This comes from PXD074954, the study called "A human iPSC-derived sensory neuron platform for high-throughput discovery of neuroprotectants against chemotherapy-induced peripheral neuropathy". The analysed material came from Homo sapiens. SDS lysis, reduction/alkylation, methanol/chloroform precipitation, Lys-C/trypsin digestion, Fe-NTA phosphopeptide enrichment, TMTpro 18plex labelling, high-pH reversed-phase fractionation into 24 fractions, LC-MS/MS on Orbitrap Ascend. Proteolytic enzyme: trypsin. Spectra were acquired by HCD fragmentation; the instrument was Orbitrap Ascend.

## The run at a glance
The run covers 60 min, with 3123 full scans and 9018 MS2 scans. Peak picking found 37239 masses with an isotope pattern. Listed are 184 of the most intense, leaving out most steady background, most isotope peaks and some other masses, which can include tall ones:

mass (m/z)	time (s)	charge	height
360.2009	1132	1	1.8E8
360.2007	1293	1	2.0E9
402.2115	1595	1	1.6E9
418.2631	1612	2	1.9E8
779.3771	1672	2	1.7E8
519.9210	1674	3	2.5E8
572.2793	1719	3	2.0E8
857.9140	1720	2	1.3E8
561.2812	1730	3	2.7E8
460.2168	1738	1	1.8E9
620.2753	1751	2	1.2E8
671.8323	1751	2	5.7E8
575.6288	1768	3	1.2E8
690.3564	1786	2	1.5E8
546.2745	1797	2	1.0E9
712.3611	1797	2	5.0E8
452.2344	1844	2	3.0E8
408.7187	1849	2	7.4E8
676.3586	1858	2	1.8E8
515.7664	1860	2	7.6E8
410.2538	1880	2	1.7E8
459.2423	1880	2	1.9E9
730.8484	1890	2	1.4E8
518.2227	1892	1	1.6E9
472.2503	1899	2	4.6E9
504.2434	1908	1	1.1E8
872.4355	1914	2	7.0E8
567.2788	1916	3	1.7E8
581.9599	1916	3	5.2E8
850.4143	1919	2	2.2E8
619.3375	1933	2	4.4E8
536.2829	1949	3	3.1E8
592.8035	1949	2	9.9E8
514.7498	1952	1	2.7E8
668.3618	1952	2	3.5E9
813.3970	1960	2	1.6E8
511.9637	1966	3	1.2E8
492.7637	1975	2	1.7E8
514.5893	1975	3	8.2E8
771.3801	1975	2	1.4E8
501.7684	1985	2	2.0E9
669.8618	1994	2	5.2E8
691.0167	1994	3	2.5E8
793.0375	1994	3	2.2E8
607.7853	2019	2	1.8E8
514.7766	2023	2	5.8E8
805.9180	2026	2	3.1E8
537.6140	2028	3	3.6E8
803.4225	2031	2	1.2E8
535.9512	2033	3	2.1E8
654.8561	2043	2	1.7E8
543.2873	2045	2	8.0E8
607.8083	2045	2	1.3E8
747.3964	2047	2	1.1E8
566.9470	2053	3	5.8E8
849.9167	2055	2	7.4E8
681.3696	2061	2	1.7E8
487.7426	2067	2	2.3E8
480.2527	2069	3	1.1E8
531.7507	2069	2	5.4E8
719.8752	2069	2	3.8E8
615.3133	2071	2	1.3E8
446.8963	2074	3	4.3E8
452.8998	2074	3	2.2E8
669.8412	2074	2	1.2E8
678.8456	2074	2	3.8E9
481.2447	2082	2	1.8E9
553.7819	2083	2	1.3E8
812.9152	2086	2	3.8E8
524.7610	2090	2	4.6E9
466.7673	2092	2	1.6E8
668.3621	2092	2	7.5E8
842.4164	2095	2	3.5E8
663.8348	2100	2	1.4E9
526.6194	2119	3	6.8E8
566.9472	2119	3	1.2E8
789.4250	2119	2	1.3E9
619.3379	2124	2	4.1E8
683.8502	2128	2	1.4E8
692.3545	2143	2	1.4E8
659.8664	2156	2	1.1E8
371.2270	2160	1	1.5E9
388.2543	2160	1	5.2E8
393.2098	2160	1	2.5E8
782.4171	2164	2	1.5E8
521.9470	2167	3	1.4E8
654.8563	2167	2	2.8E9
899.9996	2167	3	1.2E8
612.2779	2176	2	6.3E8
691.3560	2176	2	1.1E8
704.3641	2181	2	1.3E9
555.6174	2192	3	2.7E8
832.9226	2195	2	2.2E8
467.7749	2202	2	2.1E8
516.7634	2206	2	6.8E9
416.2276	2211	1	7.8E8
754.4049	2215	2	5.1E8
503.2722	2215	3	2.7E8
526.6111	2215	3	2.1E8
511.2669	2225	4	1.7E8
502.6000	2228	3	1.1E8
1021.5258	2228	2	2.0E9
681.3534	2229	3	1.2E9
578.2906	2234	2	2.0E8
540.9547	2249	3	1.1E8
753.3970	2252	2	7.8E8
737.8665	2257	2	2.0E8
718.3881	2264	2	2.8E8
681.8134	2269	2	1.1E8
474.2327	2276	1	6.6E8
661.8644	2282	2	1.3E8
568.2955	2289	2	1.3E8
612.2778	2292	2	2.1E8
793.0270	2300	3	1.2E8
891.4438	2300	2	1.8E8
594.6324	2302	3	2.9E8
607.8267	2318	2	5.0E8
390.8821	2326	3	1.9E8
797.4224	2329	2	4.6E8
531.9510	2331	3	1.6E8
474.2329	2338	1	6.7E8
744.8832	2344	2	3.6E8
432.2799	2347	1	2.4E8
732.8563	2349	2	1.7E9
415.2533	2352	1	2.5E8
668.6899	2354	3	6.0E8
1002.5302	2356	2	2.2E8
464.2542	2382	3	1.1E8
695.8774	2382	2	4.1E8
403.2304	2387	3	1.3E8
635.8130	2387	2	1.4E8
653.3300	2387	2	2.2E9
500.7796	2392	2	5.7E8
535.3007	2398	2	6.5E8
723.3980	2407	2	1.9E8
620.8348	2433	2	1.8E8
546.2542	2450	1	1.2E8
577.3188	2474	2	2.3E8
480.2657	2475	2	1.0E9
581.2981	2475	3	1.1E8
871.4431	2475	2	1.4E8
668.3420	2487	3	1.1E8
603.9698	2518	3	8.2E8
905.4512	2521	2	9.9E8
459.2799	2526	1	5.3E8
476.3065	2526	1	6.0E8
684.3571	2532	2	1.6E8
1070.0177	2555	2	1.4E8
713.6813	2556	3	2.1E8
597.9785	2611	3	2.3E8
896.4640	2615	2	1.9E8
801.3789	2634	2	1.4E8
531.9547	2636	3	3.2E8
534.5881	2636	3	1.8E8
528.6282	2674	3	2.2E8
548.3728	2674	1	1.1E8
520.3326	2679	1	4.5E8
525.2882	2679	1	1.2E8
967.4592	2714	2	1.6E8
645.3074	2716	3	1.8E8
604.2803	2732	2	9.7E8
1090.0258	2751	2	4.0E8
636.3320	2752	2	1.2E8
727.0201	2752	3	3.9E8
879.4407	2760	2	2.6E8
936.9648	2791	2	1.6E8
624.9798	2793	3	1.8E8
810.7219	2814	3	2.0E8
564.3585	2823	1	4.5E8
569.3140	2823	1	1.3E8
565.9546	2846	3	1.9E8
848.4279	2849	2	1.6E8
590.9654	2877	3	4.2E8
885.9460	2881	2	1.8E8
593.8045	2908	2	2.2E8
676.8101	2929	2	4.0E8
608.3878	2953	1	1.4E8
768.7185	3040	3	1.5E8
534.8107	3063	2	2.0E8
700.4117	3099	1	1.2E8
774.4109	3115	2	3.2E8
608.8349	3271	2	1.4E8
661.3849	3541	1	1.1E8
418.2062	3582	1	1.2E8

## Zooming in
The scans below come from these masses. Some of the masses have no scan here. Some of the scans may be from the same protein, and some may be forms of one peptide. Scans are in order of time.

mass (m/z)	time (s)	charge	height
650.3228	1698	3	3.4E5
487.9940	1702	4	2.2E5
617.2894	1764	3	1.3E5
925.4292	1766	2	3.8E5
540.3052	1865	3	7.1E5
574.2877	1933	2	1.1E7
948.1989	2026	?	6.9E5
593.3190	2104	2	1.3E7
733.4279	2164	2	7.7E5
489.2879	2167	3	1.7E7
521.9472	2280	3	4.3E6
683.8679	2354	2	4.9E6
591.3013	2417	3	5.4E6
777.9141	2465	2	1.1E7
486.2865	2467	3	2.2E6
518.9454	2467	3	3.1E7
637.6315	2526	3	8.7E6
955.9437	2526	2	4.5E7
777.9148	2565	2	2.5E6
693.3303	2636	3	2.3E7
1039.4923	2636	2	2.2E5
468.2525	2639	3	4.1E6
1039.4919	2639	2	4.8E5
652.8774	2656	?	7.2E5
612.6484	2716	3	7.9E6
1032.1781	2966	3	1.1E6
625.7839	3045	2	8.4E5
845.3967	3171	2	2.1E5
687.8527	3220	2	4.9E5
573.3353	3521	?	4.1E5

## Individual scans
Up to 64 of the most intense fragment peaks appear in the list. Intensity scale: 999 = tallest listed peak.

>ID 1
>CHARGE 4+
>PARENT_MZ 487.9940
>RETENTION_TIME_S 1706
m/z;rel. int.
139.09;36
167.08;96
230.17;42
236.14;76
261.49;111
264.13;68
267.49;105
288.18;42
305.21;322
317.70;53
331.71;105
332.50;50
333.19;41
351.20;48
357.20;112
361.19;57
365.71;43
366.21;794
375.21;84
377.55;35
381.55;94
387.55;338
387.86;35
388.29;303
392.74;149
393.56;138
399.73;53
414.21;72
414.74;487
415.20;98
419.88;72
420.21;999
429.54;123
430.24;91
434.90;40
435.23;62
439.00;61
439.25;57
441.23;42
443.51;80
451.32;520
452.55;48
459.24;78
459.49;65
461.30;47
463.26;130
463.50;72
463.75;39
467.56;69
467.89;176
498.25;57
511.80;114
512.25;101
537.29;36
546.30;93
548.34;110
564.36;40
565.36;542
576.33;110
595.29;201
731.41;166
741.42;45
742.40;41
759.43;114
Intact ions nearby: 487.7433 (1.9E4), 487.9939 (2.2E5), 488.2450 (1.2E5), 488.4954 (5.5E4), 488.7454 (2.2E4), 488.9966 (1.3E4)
Peptide: [+304.2071]-RNSS[+79.9663]PPPS[+79.9663]PNK[+304.2071], 0.90; else [+304.2071]-RNS[+79.9663]SPPPS[+79.9663]PNK[+304.2071], 0.10
Same sequence; the site is what is uncertain.
Source protein: Plasma membrane calcium-transporting ATPase 1 (ATP2B1, P20020)
Interpreted peaks, assuming the first: [(288.18, "b2++"), (305.21, "whole tag"), (331.71, "y3++"), (366.21, "b4-H3PO4++"), (414.74, "b5-H3PO4++"), (415.20, "b4++"), (451.32, "y1"), (463.26, "b6-H3PO4++"), (463.50, "precursor-H3PO4++++"), (463.75, "precursor-H3PO4++++ M+1"), (511.80, "y7-H3PO4++"), (512.25, "b6++"), (548.34, "y2-NH3"), (565.36, "y2"), (595.29, "b8-H3PO4++"), (731.41, "b4-H3PO4")]

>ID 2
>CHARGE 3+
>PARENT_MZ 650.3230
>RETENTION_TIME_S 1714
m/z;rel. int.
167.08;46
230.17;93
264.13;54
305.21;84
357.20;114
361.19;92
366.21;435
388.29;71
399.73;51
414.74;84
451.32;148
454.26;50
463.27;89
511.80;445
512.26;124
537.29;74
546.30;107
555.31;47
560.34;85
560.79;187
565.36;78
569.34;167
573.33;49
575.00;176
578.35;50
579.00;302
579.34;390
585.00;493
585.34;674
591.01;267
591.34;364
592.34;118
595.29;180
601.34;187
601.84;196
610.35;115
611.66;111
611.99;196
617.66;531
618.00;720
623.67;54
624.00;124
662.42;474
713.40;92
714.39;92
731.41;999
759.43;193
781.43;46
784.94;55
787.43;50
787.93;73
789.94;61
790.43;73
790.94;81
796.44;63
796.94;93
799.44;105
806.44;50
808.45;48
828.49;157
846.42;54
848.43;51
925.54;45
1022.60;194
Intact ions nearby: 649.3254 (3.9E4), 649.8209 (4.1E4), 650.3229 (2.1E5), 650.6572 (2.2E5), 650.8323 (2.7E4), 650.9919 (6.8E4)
Peptide: [+304.2071]-RNSS[+79.9663]PPPS[+79.9663]PNK[+304.2071], 0.95
Source protein: Plasma membrane calcium-transporting ATPase 1 (ATP2B1, P20020)
Interpreted peaks: [(305.21, "whole tag"), (366.21, "b4-H3PO4++"), (414.74, "b5-H3PO4++"), (451.32, "y1"), (463.27, "y6-H3PO4++"), (511.80, "y7-H3PO4++"), (512.26, "y6++"), (560.79, "y7++"), (565.36, "y2"), (595.29, "b8-H3PO4++"), (617.66, "precursor-H3PO4+++"), (618.00, "precursor-H3PO4+++ M+1"), (662.42, "y3"), (731.41, "b4-H3PO4"), (828.49, "y5-H3PO4"), (925.54, "y6-H3PO4"), (1022.60, "y7-H3PO4")]

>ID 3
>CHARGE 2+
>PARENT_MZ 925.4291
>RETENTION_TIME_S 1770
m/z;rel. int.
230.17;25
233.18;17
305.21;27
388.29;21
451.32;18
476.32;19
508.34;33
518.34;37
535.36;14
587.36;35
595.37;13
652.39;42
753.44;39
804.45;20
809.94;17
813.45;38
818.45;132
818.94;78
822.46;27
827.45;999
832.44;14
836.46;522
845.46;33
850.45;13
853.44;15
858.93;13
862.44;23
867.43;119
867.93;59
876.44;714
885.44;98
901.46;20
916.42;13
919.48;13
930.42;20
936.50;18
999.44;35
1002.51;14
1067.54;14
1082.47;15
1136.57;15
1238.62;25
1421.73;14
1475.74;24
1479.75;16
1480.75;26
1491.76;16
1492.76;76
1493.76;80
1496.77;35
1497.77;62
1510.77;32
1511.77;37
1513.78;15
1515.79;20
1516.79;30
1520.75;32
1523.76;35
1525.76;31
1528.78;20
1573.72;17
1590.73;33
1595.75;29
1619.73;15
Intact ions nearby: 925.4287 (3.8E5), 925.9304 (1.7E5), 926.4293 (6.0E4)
Peptide: [+304.2071]-GRS[+79.9663]MNS[+79.9663]TGSGK[+304.2071], 0.85; else [+304.2071]-GRS[+79.9663]MNST[+79.9663]GSGK[+304.2071], 0.10
Same sequence; the site is what is uncertain.
Source protein: Protein ITPRID2 (ITPRID2, P28290)
Interpreted peaks, assuming the first: [(305.21, "whole tag"), (451.32, "y1"), (508.34, "y2"), (518.34, "b2"), (587.36, "b3-H3PO4"), (595.37, "y3"), (652.39, "y4"), (753.44, "y5"), (822.46, "y6-H3PO4"), (832.44, "b5-H3PO4"), (876.44, "precursor-H3PO4++"), (916.42, "precursor-H2O++"), (930.42, "b5"), (936.50, "y7-H3PO4"), (999.44, "b6-H3PO4"), (1067.54, "y8-H3PO4")]

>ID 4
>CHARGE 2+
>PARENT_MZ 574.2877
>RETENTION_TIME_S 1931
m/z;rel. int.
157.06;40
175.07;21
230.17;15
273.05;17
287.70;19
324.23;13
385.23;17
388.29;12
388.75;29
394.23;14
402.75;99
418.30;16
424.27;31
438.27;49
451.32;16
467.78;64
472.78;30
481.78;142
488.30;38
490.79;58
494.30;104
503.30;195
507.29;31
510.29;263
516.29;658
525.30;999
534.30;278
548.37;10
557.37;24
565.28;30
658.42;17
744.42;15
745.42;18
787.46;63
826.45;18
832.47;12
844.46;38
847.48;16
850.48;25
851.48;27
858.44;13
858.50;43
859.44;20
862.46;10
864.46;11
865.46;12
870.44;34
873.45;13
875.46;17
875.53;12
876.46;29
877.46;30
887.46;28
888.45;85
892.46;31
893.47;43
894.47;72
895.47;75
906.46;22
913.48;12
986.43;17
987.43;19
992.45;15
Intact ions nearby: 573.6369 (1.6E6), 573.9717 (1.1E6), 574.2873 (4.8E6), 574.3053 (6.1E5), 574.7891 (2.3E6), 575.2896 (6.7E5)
Peptide: [+304.2071]-LRTEAS[+79.9663]S, 0.90
Source protein: Hexokinase-1 (HK1, P19367)
Interpreted peaks: [(175.07, "y2-H3PO4"), (273.05, "y2"), (394.23, "b4-NH3++"), (402.75, "b4++"), (418.30, "b1"), (438.27, "b5++"), (472.78, "b6-H3PO4++"), (525.30, "precursor-H3PO4++"), (557.37, "b2-NH3"), (565.28, "precursor-H2O++"), (658.42, "b3-NH3"), (787.46, "b4-NH3"), (858.50, "b5-NH3"), (875.53, "b5")]

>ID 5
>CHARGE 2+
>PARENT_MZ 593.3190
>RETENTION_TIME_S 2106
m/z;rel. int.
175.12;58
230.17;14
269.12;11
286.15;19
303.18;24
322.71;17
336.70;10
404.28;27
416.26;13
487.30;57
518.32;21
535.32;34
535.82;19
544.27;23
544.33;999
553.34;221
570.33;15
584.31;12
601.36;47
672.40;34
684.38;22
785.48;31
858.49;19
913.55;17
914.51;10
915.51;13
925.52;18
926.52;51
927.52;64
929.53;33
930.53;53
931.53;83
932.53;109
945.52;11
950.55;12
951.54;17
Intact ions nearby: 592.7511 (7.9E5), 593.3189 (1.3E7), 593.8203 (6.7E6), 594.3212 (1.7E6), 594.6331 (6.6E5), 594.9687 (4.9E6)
Peptide: [+304.2071]-VNT[+79.9663]ALQR, 0.99
Source protein: Protein ITPRID2 (ITPRID2, P28290)
Interpreted peaks: [(175.12, "y1"), (286.15, "y2-NH3"), (303.18, "y2"), (404.28, "b1"), (416.26, "y3"), (487.30, "y4"), (518.32, "b2"), (544.33, "precursor-H3PO4++"), (570.33, "y5-H3PO4"), (584.31, "precursor-H2O++"), (601.36, "b3-H3PO4"), (672.40, "b4-H3PO4"), (684.38, "y6-H3PO4"), (785.48, "b5-H3PO4"), (913.55, "b6-H3PO4")]

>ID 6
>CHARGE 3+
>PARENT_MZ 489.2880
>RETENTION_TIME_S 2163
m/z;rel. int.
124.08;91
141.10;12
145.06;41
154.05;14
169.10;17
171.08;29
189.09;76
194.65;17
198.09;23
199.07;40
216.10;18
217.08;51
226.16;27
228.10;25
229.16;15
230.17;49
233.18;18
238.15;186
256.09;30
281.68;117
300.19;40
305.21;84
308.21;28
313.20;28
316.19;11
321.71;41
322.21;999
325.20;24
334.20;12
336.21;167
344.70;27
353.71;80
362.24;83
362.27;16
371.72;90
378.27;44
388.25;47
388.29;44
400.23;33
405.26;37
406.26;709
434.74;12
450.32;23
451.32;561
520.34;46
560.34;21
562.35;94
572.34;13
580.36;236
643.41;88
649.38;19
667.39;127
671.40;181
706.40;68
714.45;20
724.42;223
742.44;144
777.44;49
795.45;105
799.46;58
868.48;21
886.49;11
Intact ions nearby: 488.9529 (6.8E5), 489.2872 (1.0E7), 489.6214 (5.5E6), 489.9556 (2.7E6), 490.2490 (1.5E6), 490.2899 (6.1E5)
Peptide: [+304.2071]-TPS[-18.0106]VAGSEK[+304.2071], 0.85
Source protein: Junctional cadherin 5-associated protein (JCAD, Q9P266)
Interpreted peaks: [(141.10, "int. S[-18.0106]V-CO"), (145.06, "int. GS"), (169.10, "int. S[-18.0106]V"), (189.09, "int. SE-CO"), (198.09, "int. AGS-H2O"), (199.07, "int. SE-H2O"), (216.10, "int. AGS"), (217.08, "int. SE"), (226.16, "y1++"), (281.68, "y2-H2O++"), (305.21, "whole tag"), (325.20, "y3-H2O++"), (334.20, "y3++"), (353.71, "y4-H2O++"), (378.27, "a1"), (406.26, "b1"), (451.32, "y1"), (562.35, "y2-H2O"), (572.34, "b3"), (580.36, "y2"), (643.41, "a4"), (649.38, "y3-H2O"), (667.39, "y3"), (671.40, "b4"), (706.40, "y4-H2O"), (714.45, "a5"), (724.42, "y4"), (742.44, "b5"), (777.44, "y5-H2O"), (795.45, "y5"), (799.46, "b6"), (868.48, "b7-H2O"), (886.49, "b7")]

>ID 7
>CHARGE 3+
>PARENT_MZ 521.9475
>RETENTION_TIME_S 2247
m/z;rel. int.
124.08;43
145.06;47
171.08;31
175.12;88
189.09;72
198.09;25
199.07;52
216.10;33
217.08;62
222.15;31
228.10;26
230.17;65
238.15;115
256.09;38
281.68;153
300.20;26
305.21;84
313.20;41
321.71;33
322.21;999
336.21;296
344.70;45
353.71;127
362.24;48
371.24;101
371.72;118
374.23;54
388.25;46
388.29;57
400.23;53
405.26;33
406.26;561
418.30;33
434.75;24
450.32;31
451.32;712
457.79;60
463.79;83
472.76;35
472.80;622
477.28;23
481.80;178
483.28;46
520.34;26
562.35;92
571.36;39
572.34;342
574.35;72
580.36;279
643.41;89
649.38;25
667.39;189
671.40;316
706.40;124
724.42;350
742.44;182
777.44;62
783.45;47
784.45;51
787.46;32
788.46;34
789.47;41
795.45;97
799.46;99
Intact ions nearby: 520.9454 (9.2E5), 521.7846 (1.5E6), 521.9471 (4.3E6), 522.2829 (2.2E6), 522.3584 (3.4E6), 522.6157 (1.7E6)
Against scan 6, the neutral mass is about 97.98 Da heavier. Recurring here: that scan's b1, y1, y2, y3, y4 and y5.
Peptide: [+304.2071]-TPS[+79.9663]VAGSEK[+304.2071], 0.95
Source protein: Junctional cadherin 5-associated protein (JCAD, Q9P266)
Interpreted peaks: [(145.06, "int. GS"), (189.09, "int. SE-CO"), (198.09, "int. AGS-H2O"), (199.07, "int. SE-H2O"), (216.10, "int. AGS"), (217.08, "int. SE"), (281.68, "y2-H2O++"), (305.21, "whole tag"), (353.71, "y4-H2O++"), (406.26, "b1"), (451.32, "y1"), (562.35, "y2-H2O"), (572.34, "b3-H3PO4"), (580.36, "y2"), (649.38, "y3-H2O"), (667.39, "y3"), (671.40, "b4-H3PO4"), (706.40, "y4-H2O"), (724.42, "y4"), (742.44, "b5-H3PO4"), (777.44, "y5-H2O"), (795.45, "y5"), (799.46, "b6-H3PO4")]

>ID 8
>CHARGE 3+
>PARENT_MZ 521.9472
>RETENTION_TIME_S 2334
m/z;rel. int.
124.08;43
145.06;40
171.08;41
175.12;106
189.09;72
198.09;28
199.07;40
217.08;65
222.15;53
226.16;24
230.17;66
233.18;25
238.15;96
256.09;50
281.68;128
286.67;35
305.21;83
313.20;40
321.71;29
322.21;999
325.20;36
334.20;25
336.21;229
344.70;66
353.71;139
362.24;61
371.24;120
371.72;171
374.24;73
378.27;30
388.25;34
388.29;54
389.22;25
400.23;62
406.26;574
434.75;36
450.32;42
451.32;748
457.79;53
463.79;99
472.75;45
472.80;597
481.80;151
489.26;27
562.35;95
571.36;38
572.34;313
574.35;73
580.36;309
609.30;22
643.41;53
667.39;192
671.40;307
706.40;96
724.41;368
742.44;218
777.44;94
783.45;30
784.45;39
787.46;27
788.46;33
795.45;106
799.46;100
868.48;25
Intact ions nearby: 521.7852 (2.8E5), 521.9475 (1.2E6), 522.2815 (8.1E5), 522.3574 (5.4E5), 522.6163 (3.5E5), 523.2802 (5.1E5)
The same precursor as scan 7. Recurring here: that scan's b1, y1, y2, y3, y4 and y5.
Peptide: [+304.2071]-TPS[+79.9663]VAGSEK[+304.2071], 0.95
Source protein: Junctional cadherin 5-associated protein (JCAD, Q9P266)
Interpreted peaks: [(145.06, "int. GS"), (189.09, "int. SE-CO"), (199.07, "int. SE-H2O"), (217.08, "int. SE"), (226.16, "y1++"), (281.68, "y2-H2O++"), (305.21, "whole tag"), (325.20, "y3-H2O++"), (334.20, "y3++"), (353.71, "y4-H2O++"), (378.27, "a1"), (389.22, "y5-H2O++"), (406.26, "b1"), (451.32, "y1"), (562.35, "y2-H2O"), (572.34, "b3-H3PO4"), (580.36, "y2"), (667.39, "y3"), (671.40, "b4-H3PO4"), (706.40, "y4-H2O"), (724.41, "y4"), (742.44, "b5-H3PO4"), (777.44, "y5-H2O"), (795.45, "y5"), (799.46, "b6-H3PO4")]

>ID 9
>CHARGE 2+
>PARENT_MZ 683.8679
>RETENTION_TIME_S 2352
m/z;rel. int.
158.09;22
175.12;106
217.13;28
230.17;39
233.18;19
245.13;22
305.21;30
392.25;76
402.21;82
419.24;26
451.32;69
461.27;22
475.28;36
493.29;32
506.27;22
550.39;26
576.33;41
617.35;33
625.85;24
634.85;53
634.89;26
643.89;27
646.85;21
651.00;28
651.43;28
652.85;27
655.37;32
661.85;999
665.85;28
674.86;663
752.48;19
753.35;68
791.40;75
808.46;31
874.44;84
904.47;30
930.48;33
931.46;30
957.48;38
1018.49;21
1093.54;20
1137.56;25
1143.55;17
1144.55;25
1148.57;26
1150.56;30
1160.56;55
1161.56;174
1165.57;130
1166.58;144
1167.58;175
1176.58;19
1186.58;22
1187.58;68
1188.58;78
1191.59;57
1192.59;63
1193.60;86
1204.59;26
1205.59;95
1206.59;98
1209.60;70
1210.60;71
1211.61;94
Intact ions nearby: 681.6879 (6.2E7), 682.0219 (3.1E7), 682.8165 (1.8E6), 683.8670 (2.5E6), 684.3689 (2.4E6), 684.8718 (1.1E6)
Peptide: [+304.2071]-STT[-18.0106]PTSSPFR, 0.90
Source protein: Protein PRRC2C (PRRC2C, Q9Y520)
Interpreted peaks: [(158.09, "y1-NH3"), (175.12, "y1"), (305.21, "whole tag"), (392.25, "b1"), (402.21, "y3-NH3"), (419.24, "y3"), (475.28, "b2-H2O"), (493.29, "b2"), (506.27, "y4"), (576.33, "b3"), (655.37, "b4-H2O"), (674.86, "precursor-H2O++"), (791.40, "y7"), (874.44, "y8"), (930.48, "b7-H2O"), (957.48, "y9-H2O")]

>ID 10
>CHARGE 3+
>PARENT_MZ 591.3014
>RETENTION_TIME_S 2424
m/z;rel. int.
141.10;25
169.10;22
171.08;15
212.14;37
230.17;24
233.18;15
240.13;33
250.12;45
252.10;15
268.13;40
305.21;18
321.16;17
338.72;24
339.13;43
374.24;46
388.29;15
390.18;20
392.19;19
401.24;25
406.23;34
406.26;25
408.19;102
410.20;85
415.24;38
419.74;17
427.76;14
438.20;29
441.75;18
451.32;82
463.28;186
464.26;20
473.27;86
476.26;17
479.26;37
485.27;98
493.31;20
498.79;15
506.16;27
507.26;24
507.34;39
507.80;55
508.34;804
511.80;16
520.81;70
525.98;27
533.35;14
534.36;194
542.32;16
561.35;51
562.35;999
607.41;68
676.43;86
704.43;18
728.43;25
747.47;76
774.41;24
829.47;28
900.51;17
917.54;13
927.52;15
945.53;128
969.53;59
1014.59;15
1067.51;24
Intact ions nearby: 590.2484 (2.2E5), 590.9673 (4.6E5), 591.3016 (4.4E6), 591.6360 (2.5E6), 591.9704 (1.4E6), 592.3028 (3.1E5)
Peptide: [+304.2071]-TGVPS[+79.9663]TAS[+79.9663]VGK[+304.2071], 0.85; else [+304.2071]-TGVPST[+79.9663]AS[+79.9663]VGK[+304.2071], 0.15
Same sequence; the site is what is uncertain.
Source protein: Protein ITPRID2 (ITPRID2, P28290)
Interpreted peaks, assuming the first: [(305.21, "whole tag"), (338.72, "y4-H3PO4++"), (374.24, "y5-H3PO4++"), (406.26, "b1"), (451.32, "y1"), (463.28, "b2"), (508.34, "y2"), (534.36, "a3"), (562.35, "b3"), (607.41, "y3"), (676.43, "y4-H3PO4"), (728.43, "b5-H3PO4"), (747.47, "y5-H3PO4"), (774.41, "y4"), (829.47, "b6-H3PO4"), (900.51, "b7-H3PO4"), (1067.51, "b8-H3PO4")]

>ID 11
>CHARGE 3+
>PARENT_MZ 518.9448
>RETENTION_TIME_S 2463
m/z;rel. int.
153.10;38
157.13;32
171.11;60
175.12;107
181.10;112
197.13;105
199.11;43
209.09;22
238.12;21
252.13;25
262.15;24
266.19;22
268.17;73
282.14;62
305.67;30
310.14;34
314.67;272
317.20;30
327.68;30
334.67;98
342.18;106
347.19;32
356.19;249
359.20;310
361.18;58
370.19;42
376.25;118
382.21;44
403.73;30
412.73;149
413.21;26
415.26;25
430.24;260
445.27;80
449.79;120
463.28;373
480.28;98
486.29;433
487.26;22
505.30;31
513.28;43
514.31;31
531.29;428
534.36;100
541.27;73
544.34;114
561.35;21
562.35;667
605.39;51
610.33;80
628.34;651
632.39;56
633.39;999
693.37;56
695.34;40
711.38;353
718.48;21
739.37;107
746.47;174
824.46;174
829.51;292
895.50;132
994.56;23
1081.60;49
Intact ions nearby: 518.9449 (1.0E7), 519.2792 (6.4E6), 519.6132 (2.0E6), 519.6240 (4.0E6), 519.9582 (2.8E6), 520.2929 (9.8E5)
Peptide: [+304.2071]-ASVALT[+79.9663]PTAPSR, 0.99
Source protein: Protein ITPRID2 (ITPRID2, P28290)
Interpreted peaks: [(171.11, "int. VA"), (175.12, "y1"), (181.10, "int. PT-H2O"), (199.11, "int. PT"), (262.15, "y2"), (305.67, "y6-H2O++"), (314.67, "y6++"), (342.18, "y3-NH3"), (356.19, "y7-H3PO4++"), (359.20, "y3"), (376.25, "b1"), (412.73, "y8-H3PO4++"), (413.21, "y4-NH3"), (430.24, "y4"), (445.27, "b2-H2O"), (463.28, "b2"), (486.29, "precursor-H3PO4+++"), (531.29, "y5"), (534.36, "a3"), (544.34, "b3-H2O"), (562.35, "b3"), (605.39, "a4"), (610.33, "y6-H2O"), (628.34, "y6"), (633.39, "b4"), (711.38, "y7-H3PO4"), (718.48, "a5"), (746.47, "b5"), (824.46, "y8-H3PO4"), (829.51, "b6-H3PO4"), (895.50, "y9-H3PO4"), (994.56, "y10-H3PO4"), (1081.60, "y11-H3PO4")]

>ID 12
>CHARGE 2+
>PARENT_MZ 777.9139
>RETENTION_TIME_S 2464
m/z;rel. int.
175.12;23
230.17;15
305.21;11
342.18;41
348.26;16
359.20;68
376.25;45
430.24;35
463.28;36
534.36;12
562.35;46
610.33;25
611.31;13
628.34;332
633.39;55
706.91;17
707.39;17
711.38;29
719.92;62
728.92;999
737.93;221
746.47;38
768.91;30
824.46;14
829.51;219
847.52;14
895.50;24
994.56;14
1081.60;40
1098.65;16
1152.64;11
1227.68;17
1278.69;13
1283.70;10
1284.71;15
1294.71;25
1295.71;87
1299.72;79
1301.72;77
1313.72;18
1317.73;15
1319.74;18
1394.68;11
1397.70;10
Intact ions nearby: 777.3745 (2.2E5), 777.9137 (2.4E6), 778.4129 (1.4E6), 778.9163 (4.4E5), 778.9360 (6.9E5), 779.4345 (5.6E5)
The same neutral mass as scan 11, in a different charge state and at about the same time. Recurring here: that scan's b2, b3, b4, b5, y1, y3, y4 and y6.
Peptide: [+304.2071]-ASVALT[+79.9663]PTAPSR, 0.98
Source protein: Protein ITPRID2 (ITPRID2, P28290)
Interpreted peaks: [(175.12, "y1"), (305.21, "whole tag"), (342.18, "y3-NH3"), (348.26, "a1"), (359.20, "y3"), (376.25, "b1"), (430.24, "y4"), (463.28, "b2"), (534.36, "a3"), (562.35, "b3"), (610.33, "y6-H2O"), (611.31, "y6-NH3"), (628.34, "y6"), (633.39, "b4"), (711.38, "y7-H3PO4"), (728.92, "precursor-H3PO4++"), (746.47, "b5"), (768.91, "precursor-H2O++"), (824.46, "y8-H3PO4"), (829.51, "b6-H3PO4"), (895.50, "y9-H3PO4"), (994.56, "y10-H3PO4"), (1081.60, "y11-H3PO4"), (1098.65, "b9-H3PO4")]

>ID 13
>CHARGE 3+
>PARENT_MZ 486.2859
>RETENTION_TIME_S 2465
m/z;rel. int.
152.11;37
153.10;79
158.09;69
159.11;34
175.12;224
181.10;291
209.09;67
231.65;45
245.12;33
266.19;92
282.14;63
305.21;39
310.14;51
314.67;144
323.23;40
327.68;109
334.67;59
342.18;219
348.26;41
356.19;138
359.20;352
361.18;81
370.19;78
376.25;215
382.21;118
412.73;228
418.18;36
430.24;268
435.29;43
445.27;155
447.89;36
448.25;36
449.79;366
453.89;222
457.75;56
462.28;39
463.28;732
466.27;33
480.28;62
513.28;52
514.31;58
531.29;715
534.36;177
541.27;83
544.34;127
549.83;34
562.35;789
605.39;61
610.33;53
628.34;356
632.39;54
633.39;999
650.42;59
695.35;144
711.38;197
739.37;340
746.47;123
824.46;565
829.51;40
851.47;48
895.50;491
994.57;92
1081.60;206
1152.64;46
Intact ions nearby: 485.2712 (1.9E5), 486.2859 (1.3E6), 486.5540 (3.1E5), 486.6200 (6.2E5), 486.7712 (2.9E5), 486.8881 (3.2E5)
Compared with scan 11, the neutral mass is about 97.98 Da lighter. Recurring here: scan 11's b4, b5, y1, y3, y4, y5, y6 and y6++.
Peptide: [+304.2071]-ASVALT[-18.0106]PTAPSR, 0.90
Source protein: Protein ITPRID2 (ITPRID2, P28290)
Interpreted peaks: [(153.10, "int. T[-18.0106]P-CO"), (158.09, "y1-NH3"), (175.12, "y1"), (181.10, "int. T[-18.0106]P"), (245.12, "y2-NH3"), (282.14, "int. T[-18.0106]PT"), (305.21, "whole tag"), (314.67, "y6++"), (342.18, "y3-NH3"), (348.26, "a1"), (356.19, "y7++"), (359.20, "y3"), (376.25, "b1"), (412.73, "y8++"), (430.24, "y4"), (435.29, "a2"), (445.27, "b2-H2O"), (448.25, "y9++"), (463.28, "b2"), (480.28, "precursor-H2O+++"), (513.28, "y5-H2O"), (531.29, "y5"), (534.36, "a3"), (544.34, "b3-H2O"), (562.35, "b3"), (605.39, "a4"), (610.33, "y6-H2O"), (628.34, "y6"), (633.39, "b4"), (711.38, "y7"), (746.47, "b5"), (824.46, "y8"), (829.51, "b6"), (895.50, "y9"), (994.57, "y10"), (1081.60, "y11")]

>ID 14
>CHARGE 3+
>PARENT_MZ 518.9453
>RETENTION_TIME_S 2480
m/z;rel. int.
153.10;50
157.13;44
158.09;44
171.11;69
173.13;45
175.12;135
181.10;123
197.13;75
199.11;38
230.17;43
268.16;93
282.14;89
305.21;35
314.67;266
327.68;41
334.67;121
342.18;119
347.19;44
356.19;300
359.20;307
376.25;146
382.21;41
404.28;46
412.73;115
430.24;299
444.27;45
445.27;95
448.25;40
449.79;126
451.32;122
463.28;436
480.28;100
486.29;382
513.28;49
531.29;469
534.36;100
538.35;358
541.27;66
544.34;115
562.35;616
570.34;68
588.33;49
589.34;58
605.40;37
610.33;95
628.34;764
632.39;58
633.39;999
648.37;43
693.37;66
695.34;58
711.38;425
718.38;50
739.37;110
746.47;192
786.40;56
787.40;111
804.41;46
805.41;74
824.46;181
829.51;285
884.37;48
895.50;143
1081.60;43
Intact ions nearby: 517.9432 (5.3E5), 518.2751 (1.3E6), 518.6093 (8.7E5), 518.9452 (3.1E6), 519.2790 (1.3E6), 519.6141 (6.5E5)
Same neutral mass as scan 12, at another charge and at about the same time. The peaks in common include that scan's b2, b3, b4, b5, y1, y3, y4 and y6.
Peptide: [+304.2071]-ASVALT[+79.9663]PTAPSR, 0.99
Source protein: Protein ITPRID2 (ITPRID2, P28290)
Interpreted peaks: [(158.09, "y1-NH3"), (171.11, "int. VA"), (175.12, "y1"), (181.10, "int. PT-H2O"), (199.11, "int. PT"), (305.21, "whole tag"), (314.67, "y6++"), (342.18, "y3-NH3"), (356.19, "y7-H3PO4++"), (359.20, "y3"), (376.25, "b1"), (412.73, "y8-H3PO4++"), (430.24, "y4"), (445.27, "b2-H2O"), (448.25, "y9-H3PO4++"), (463.28, "b2"), (486.29, "precursor-H3PO4+++"), (531.29, "y5"), (534.36, "a3"), (544.34, "b3-H2O"), (562.35, "b3"), (605.40, "a4"), (610.33, "y6-H2O"), (628.34, "y6"), (633.39, "b4"), (711.38, "y7-H3PO4"), (746.47, "b5"), (824.46, "y8-H3PO4"), (829.51, "b6-H3PO4"), (895.50, "y9-H3PO4"), (1081.60, "y11-H3PO4")]

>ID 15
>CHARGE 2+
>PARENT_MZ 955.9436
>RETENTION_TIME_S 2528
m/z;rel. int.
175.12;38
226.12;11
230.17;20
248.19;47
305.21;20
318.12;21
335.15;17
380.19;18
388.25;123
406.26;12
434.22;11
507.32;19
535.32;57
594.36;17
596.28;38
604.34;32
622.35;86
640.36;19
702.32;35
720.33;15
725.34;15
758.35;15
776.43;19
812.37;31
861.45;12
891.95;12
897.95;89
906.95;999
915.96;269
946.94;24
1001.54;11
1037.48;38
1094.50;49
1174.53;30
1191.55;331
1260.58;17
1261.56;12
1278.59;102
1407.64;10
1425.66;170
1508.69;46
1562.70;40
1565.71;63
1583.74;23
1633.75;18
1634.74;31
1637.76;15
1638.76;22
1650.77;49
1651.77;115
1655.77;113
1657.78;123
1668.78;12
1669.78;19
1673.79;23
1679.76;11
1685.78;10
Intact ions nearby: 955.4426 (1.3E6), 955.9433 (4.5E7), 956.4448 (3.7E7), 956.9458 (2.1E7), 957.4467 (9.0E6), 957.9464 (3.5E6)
Peptide: [+304.2071]-T[+79.9663]FSPGPQSQYVC[+57.0215]R, 0.99
Source protein: Protein KIBRA (WWC1, Q8IX03)
Interpreted peaks: [(175.12, "y1"), (226.12, "int. PQ"), (305.21, "whole tag"), (318.12, "y2-NH3"), (335.15, "y2"), (380.19, "int. PGPQ"), (434.22, "y3"), (535.32, "b2-H3PO4"), (596.28, "y10++"), (622.35, "b3-H3PO4"), (702.32, "b3-H2O"), (720.33, "b3"), (725.34, "y5"), (776.43, "b5-H3PO4"), (812.37, "y6"), (906.95, "precursor-H3PO4++"), (946.94, "precursor-H2O++"), (1001.54, "b7-H3PO4"), (1037.48, "y8"), (1094.50, "y9"), (1174.53, "y10-NH3"), (1191.55, "y10"), (1260.58, "y11-H2O"), (1261.56, "y11-NH3"), (1278.59, "y11"), (1407.64, "y12-H2O"), (1425.66, "y12")]

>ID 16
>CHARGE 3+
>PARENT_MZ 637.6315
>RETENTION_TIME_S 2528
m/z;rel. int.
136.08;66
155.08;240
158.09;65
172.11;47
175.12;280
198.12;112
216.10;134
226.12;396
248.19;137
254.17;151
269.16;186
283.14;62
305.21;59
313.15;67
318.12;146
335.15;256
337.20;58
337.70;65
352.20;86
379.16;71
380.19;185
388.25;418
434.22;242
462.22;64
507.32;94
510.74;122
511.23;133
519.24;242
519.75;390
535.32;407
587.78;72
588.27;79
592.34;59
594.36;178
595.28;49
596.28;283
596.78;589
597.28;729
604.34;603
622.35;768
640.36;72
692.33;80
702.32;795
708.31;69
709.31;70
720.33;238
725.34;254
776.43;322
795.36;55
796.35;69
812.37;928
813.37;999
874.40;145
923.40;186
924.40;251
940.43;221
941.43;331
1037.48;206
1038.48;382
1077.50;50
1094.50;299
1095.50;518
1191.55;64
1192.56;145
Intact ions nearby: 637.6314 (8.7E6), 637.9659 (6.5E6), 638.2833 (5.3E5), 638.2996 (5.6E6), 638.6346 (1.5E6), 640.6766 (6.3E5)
The same neutral mass as scan 15, in a different charge state and at about the same time. Recurring here: scan 15's y2, y3, y5, y6, y8, y9, y10 and y10++.
Peptide: [+304.2071]-T[+79.9663]FSPGPQSQYVC[+57.0215]R, 0.98
Source protein: Protein KIBRA (WWC1, Q8IX03)
Interpreted peaks: [(136.08, "immonium Y"), (155.08, "int. PG"), (158.09, "y1-NH3"), (175.12, "y1"), (198.12, "int. PQ-CO"), (216.10, "int. QS"), (226.12, "int. PQ"), (283.14, "int. GPQ"), (305.21, "whole tag"), (313.15, "int. PQS"), (318.12, "y2-NH3"), (335.15, "y2"), (379.16, "int. SQY"), (380.19, "int. PGPQ"), (434.22, "y3"), (510.74, "y8-NH3++"), (511.23, "y8-NH3++ M+1"), (519.24, "y8++"), (535.32, "b2-H3PO4"), (595.28, "int. PGPQSQ"), (596.28, "y10++"), (597.28, "y4"), (622.35, "b3-H3PO4"), (692.33, "a3"), (702.32, "b3-H2O"), (708.31, "y5-NH3"), (720.33, "b3"), (725.34, "y5"), (776.43, "b5-H3PO4"), (812.37, "y6"), (874.40, "b5"), (923.40, "y7-NH3"), (940.43, "y7"), (1037.48, "y8"), (1094.50, "y9"), (1191.55, "y10")]

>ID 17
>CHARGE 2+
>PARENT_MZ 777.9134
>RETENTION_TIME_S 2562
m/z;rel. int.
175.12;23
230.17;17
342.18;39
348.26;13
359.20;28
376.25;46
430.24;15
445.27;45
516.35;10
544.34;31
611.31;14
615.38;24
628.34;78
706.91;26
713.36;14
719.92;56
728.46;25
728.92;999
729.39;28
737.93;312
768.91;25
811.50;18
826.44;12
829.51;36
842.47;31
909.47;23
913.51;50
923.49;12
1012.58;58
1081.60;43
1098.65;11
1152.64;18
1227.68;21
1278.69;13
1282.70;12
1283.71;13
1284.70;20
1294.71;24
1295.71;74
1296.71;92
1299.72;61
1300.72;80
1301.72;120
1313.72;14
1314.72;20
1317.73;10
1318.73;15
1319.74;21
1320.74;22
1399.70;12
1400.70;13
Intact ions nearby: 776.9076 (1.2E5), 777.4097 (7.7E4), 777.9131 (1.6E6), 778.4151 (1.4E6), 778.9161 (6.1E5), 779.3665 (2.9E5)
The same neutral mass as scan 11, in a different charge state, but 2 min later. A modification may sit on another residue here, which would move the fragments between the two sites. The peaks in common include that scan's b1, y1, y3, y4 and y6.
Peptide: [+304.2071]-AS[+79.9663]VALTPTAPSR, 0.99
Source protein: Protein ITPRID2 (ITPRID2, P28290)
Interpreted peaks: [(175.12, "y1"), (342.18, "y3-NH3"), (348.26, "a1"), (359.20, "y3"), (376.25, "b1"), (430.24, "y4"), (445.27, "b2-H3PO4"), (544.34, "b3-H3PO4"), (611.31, "y6-NH3"), (615.38, "b4-H3PO4"), (628.34, "y6"), (713.36, "b4"), (728.46, "b5-H3PO4"), (728.92, "precursor-H3PO4++"), (729.39, "y7"), (768.91, "precursor-H2O++"), (826.44, "b5"), (829.51, "b6-H3PO4"), (842.47, "y8"), (909.47, "b6-H2O"), (913.51, "y9"), (1012.58, "y10"), (1081.60, "y11-H3PO4"), (1098.65, "b9-H3PO4")]

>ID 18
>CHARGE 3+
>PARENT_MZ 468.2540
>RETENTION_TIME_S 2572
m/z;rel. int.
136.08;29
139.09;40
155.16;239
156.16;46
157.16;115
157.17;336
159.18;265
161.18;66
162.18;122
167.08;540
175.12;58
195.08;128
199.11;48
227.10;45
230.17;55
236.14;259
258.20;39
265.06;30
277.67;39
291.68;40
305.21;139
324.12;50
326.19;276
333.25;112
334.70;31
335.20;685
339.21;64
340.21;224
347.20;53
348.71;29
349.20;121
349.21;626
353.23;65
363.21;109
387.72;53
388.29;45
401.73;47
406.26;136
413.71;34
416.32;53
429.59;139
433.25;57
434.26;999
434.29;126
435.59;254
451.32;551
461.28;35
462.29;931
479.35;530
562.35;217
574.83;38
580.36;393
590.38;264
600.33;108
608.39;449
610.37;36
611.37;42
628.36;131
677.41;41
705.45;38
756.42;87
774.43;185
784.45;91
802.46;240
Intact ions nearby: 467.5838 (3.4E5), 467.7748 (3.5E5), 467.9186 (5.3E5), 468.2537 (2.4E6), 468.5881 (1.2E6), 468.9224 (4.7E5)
Peptide: not identified

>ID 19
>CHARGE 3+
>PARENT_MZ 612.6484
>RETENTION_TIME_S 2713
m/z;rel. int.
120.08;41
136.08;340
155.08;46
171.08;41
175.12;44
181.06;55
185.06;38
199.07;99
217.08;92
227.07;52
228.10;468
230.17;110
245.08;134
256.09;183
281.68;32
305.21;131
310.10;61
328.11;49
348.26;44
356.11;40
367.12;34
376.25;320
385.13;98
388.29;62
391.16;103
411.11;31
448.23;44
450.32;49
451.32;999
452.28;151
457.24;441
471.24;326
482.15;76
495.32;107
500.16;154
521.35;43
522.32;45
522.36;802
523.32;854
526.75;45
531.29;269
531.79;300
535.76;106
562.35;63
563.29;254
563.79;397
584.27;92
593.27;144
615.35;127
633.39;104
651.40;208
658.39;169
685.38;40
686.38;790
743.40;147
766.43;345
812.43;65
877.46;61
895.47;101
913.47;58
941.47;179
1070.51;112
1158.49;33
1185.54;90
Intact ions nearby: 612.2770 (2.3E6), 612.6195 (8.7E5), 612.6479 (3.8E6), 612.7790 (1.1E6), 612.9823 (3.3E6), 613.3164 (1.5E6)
Peptide: [+304.2071]-AFYGS[-18.0106]EEDEAK[+304.2071], 0.85; else [+304.2071]-AFYGSE[-18.0106]EDEAK[+304.2071], 0.05
Same sequence; the site is what is uncertain.
Source protein: AP-3 complex subunit beta-2 (AP3B2, Q13367)
Interpreted peaks, assuming the first: [(120.08, "immonium F"), (136.08, "immonium Y"), (171.08, "int. S[-18.0106]E-CO"), (181.06, "int. S[-18.0106]E-H2O"), (199.07, "int. S[-18.0106]E"), (217.08, "int. ED-CO"), (227.07, "int. ED-H2O"), (245.08, "int. ED"), (256.09, "int. GS[-18.0106]E"), (305.21, "whole tag"), (310.10, "int. S[-18.0106]EE-H2O"), (328.11, "int. S[-18.0106]EE"), (348.26, "a1"), (376.25, "b1"), (385.13, "int. GS[-18.0106]EE"), (448.23, "y5++"), (451.32, "y1"), (495.32, "a2"), (522.36, "y2"), (523.32, "b2"), (633.39, "y3-H2O"), (651.40, "y3"), (658.39, "a3"), (686.38, "b3"), (743.40, "b4"), (766.43, "y4"), (812.43, "b5"), (877.46, "y5-H2O"), (895.47, "y5"), (913.47, "a6"), (941.47, "b6"), (1070.51, "b7"), (1185.54, "b8")]

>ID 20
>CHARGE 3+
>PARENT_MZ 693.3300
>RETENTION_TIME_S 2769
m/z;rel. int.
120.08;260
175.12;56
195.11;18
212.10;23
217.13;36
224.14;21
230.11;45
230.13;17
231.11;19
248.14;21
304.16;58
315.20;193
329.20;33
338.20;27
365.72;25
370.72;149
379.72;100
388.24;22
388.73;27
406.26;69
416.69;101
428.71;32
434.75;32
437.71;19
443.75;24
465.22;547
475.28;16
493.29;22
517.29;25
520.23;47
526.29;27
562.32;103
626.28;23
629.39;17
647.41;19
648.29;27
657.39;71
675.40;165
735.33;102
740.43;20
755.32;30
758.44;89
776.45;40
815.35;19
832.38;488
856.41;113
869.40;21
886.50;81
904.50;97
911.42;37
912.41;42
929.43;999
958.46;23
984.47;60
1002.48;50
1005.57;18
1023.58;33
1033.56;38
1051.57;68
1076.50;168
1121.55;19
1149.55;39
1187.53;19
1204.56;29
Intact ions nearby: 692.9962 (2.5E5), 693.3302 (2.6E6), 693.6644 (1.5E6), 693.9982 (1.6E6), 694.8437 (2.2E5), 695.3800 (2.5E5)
Peptide: [+304.2071]-TSS[+79.9663]LTQFPPSQSEER, 0.95
Source protein: Ran-binding protein 3 (RANBP3, Q9H6Z4)
Interpreted peaks: [(120.08, "immonium F"), (175.12, "y1"), (195.11, "int. PP"), (212.10, "int. TQ-H2O"), (230.11, "int. TQ"), (304.16, "y2"), (406.26, "b1"), (416.69, "y7++"), (465.22, "y8++"), (475.28, "b2-H2O"), (493.29, "b2"), (520.23, "y4"), (562.32, "b3-H3PO4"), (626.28, "int. PPSQSE"), (648.29, "y5"), (675.40, "b4-H3PO4"), (735.33, "y6"), (776.45, "b5-H3PO4"), (815.35, "y7-NH3"), (832.38, "y7"), (856.41, "b5-H2O"), (904.50, "b6-H3PO4"), (911.42, "y8-H2O"), (912.41, "y8-NH3"), (929.43, "y8"), (984.47, "b6-H2O"), (1002.48, "b6"), (1051.57, "b7-H3PO4"), (1076.50, "y9"), (1121.55, "a7"), (1149.55, "b7"), (1187.53, "y10-NH3"), (1204.56, "y10")]

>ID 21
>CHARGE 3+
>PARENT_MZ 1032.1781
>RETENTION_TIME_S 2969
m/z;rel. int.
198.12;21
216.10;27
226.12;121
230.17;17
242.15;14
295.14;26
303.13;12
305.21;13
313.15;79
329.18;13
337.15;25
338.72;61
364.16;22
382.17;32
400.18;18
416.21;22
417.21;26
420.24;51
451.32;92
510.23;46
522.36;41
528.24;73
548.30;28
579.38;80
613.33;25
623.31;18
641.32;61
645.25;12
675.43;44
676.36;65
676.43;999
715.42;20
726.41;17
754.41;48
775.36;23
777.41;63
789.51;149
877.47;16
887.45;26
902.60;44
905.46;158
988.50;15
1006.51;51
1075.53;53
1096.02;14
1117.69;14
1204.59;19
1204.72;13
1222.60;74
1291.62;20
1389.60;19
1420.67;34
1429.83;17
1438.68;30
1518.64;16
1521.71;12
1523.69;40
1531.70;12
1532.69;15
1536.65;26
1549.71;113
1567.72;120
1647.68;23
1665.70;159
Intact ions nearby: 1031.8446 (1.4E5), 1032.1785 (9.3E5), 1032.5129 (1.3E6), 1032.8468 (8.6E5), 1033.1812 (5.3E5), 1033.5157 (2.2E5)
Peptide: [+304.2071]-DQQTQTS[+79.9663]FSEEPQSSQLLPGAK[+304.2071], 0.95
Source protein: Junctional cadherin 5-associated protein (JCAD, Q9P266)
Interpreted peaks: [(198.12, "int. PQ-CO"), (216.10, "int. QS"), (226.12, "int. PQ"), (242.15, "int. QL"), (295.14, "int. PQS-H2O"), (303.13, "int. QSS"), (305.21, "whole tag"), (313.15, "int. PQS"), (329.18, "int. SQL"), (338.72, "y4++"), (400.18, "int. PQSS"), (416.21, "int. SSQL"), (420.24, "b1"), (451.32, "y1"), (522.36, "y2"), (528.24, "int. PQSSQ"), (548.30, "b2"), (579.38, "y3"), (641.32, "int. PQSSQL"), (676.36, "b3"), (676.43, "y4"), (715.42, "y11++"), (777.41, "b4"), (789.51, "y5"), (877.47, "a5"), (887.45, "b5-H2O"), (902.60, "y6"), (905.46, "b5"), (988.50, "b6-H2O"), (1006.51, "b6"), (1075.53, "b7-H3PO4"), (1117.69, "y8"), (1204.72, "y9"), (1222.60, "b8-H3PO4"), (1389.60, "b9-H2O"), (1429.83, "y11"), (1438.68, "b10-H3PO4"), (1518.64, "b10-H2O"), (1536.65, "b10"), (1567.72, "b11-H3PO4"), (1647.68, "b11-H2O"), (1665.70, "b11")]

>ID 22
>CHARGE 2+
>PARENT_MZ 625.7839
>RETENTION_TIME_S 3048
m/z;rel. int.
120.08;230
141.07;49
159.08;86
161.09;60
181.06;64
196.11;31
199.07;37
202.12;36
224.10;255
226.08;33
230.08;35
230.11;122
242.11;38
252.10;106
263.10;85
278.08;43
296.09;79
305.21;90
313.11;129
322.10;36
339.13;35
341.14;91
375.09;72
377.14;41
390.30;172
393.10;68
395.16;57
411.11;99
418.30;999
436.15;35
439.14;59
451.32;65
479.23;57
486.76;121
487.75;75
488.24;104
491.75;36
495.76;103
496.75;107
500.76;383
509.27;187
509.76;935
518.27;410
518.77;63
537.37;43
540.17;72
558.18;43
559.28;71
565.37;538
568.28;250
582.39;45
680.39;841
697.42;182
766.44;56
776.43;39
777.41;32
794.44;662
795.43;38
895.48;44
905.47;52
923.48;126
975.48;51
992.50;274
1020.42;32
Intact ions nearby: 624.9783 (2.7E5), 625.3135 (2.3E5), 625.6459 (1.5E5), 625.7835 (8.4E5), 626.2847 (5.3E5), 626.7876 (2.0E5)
Peptide: [+304.2071]-IFDNES[+79.9663]AA, 0.85
Source protein: Lysophosphatidic acid receptor 6 (LPAR6, P43657)
Interpreted peaks: [(120.08, "immonium F"), (161.09, "y2"), (230.08, "int. DN"), (230.11, "y3-H3PO4"), (263.10, "int. FD"), (305.21, "whole tag"), (377.14, "int. FDN"), (390.30, "a1"), (418.30, "b1"), (537.37, "a2"), (565.37, "b2"), (680.39, "b3"), (766.44, "a4"), (776.43, "b4-H2O"), (777.41, "b4-NH3"), (794.44, "b4"), (895.48, "a5"), (905.47, "b5-H2O"), (923.48, "b5"), (992.50, "b6-H3PO4")]

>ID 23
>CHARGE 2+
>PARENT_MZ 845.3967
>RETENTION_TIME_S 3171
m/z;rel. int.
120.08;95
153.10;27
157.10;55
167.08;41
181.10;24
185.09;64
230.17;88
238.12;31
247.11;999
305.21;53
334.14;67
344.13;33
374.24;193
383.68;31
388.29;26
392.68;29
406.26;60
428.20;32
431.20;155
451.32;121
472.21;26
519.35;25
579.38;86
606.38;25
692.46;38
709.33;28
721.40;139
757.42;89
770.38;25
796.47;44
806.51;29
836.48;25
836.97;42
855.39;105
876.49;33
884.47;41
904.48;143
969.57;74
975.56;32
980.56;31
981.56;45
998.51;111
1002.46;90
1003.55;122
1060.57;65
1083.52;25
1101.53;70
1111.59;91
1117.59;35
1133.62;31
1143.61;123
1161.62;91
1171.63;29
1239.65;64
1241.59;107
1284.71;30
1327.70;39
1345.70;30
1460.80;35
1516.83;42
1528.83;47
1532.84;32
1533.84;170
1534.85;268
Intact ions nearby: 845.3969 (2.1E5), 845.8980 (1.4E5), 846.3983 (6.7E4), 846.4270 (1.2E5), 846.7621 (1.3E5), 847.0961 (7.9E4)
Peptide: [+304.2071]-S[+79.9663]PGTGAFVGTPSPM, 0.99
Source protein: Histone-lysine N-methyltransferase 2D (KMT2D, O14686)
Interpreted peaks: [(120.08, "immonium F"), (157.10, "int. VG"), (167.08, "int. PS-H2O"), (185.09, "int. PS"), (247.11, "y2"), (305.21, "whole tag"), (334.14, "y3"), (431.20, "y4"), (472.21, "b1"), (709.33, "b4-H2O"), (757.42, "b6-H3PO4"), (855.39, "b6"), (904.48, "b7-H3PO4"), (1002.46, "b7"), (1003.55, "b8-H3PO4"), (1060.57, "b9-H3PO4"), (1083.52, "b8-H2O"), (1101.53, "b8"), (1161.62, "b10-H3PO4"), (1241.59, "b10-H2O"), (1345.70, "b12-H3PO4")]

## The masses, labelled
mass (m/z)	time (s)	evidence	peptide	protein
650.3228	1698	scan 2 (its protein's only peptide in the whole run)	[+304.2071]-RNSS[+79.9663]PPPS[+79.9663]PNK[+304.2071]	ATP2B1 (rests on one peptide)
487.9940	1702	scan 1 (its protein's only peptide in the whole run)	[+304.2071]-RNSS[+79.9663]PPPS[+79.9663]PNK[+304.2071] (site uncertain)	ATP2B1 (rests on one peptide)
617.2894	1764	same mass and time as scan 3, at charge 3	[+304.2071]-GRS[+79.9663]MNS[+79.9663]TGSGK[+304.2071] (site uncertain)	ITPRID2
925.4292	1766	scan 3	[+304.2071]-GRS[+79.9663]MNS[+79.9663]TGSGK[+304.2071] (site uncertain)	ITPRID2
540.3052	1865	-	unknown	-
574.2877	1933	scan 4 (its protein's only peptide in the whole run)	[+304.2071]-LRTEAS[+79.9663]S	HK1 (rests on one peptide)
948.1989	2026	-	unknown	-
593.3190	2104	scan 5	[+304.2071]-VNT[+79.9663]ALQR	ITPRID2
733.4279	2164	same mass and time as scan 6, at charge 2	[+304.2071]-TPS[-18.0106]VAGSEK[+304.2071]	JCAD
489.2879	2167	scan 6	[+304.2071]-TPS[-18.0106]VAGSEK[+304.2071]	JCAD
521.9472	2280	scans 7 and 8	[+304.2071]-TPS[+79.9663]VAGSEK[+304.2071]	JCAD
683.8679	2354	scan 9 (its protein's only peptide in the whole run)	[+304.2071]-STT[-18.0106]PTSSPFR	PRRC2C (rests on one peptide)
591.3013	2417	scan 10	[+304.2071]-TGVPS[+79.9663]TAS[+79.9663]VGK[+304.2071] (site uncertain)	ITPRID2
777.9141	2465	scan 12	[+304.2071]-ASVALT[+79.9663]PTAPSR	ITPRID2
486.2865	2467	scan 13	[+304.2071]-ASVALT[-18.0106]PTAPSR	ITPRID2
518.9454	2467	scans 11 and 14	[+304.2071]-ASVALT[+79.9663]PTAPSR	ITPRID2
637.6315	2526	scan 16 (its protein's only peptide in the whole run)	[+304.2071]-T[+79.9663]FSPGPQSQYVC[+57.0215]R	WWC1 (rests on one peptide)
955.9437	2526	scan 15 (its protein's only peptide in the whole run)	[+304.2071]-T[+79.9663]FSPGPQSQYVC[+57.0215]R	WWC1 (rests on one peptide)
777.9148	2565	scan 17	[+304.2071]-AS[+79.9663]VALTPTAPSR	ITPRID2
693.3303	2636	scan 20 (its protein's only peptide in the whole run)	[+304.2071]-TSS[+79.9663]LTQFPPSQSEER	RANBP3 (rests on one peptide)
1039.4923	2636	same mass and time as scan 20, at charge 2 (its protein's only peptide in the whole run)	[+304.2071]-TSS[+79.9663]LTQFPPSQSEER	RANBP3 (rests on one peptide)
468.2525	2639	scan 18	unknown	-
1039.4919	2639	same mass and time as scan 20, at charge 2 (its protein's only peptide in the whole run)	[+304.2071]-TSS[+79.9663]LTQFPPSQSEER	RANBP3 (rests on one peptide)
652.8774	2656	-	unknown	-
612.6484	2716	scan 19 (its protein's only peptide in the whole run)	[+304.2071]-AFYGS[-18.0106]EEDEAK[+304.2071] (site uncertain)	AP3B2 (rests on one peptide)
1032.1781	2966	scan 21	[+304.2071]-DQQTQTS[+79.9663]FSEEPQSSQLLPGAK[+304.2071]	JCAD
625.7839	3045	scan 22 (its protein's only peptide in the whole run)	[+304.2071]-IFDNES[+79.9663]AA	LPAR6 (rests on one peptide)
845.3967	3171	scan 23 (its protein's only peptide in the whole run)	[+304.2071]-S[+79.9663]PGTGAFVGTPSPM	KMT2D (rests on one peptide)
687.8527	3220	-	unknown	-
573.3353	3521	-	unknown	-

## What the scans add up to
- Scans 3, 5, 10, 11, 12, 13, 14 and 17: 4 peptides of Protein ITPRID2 (ITPRID2, P28290). These scans cover residues 151-161, 691-697, 1127-1137 and 1151-1162 of its 1259 residues.
- Scans 6, 7, 8 and 21: 2 peptides of Junctional cadherin 5-associated protein (JCAD, Q9P266). These scans cover residues 688-709 and 1223-1231 of its 1359 residues.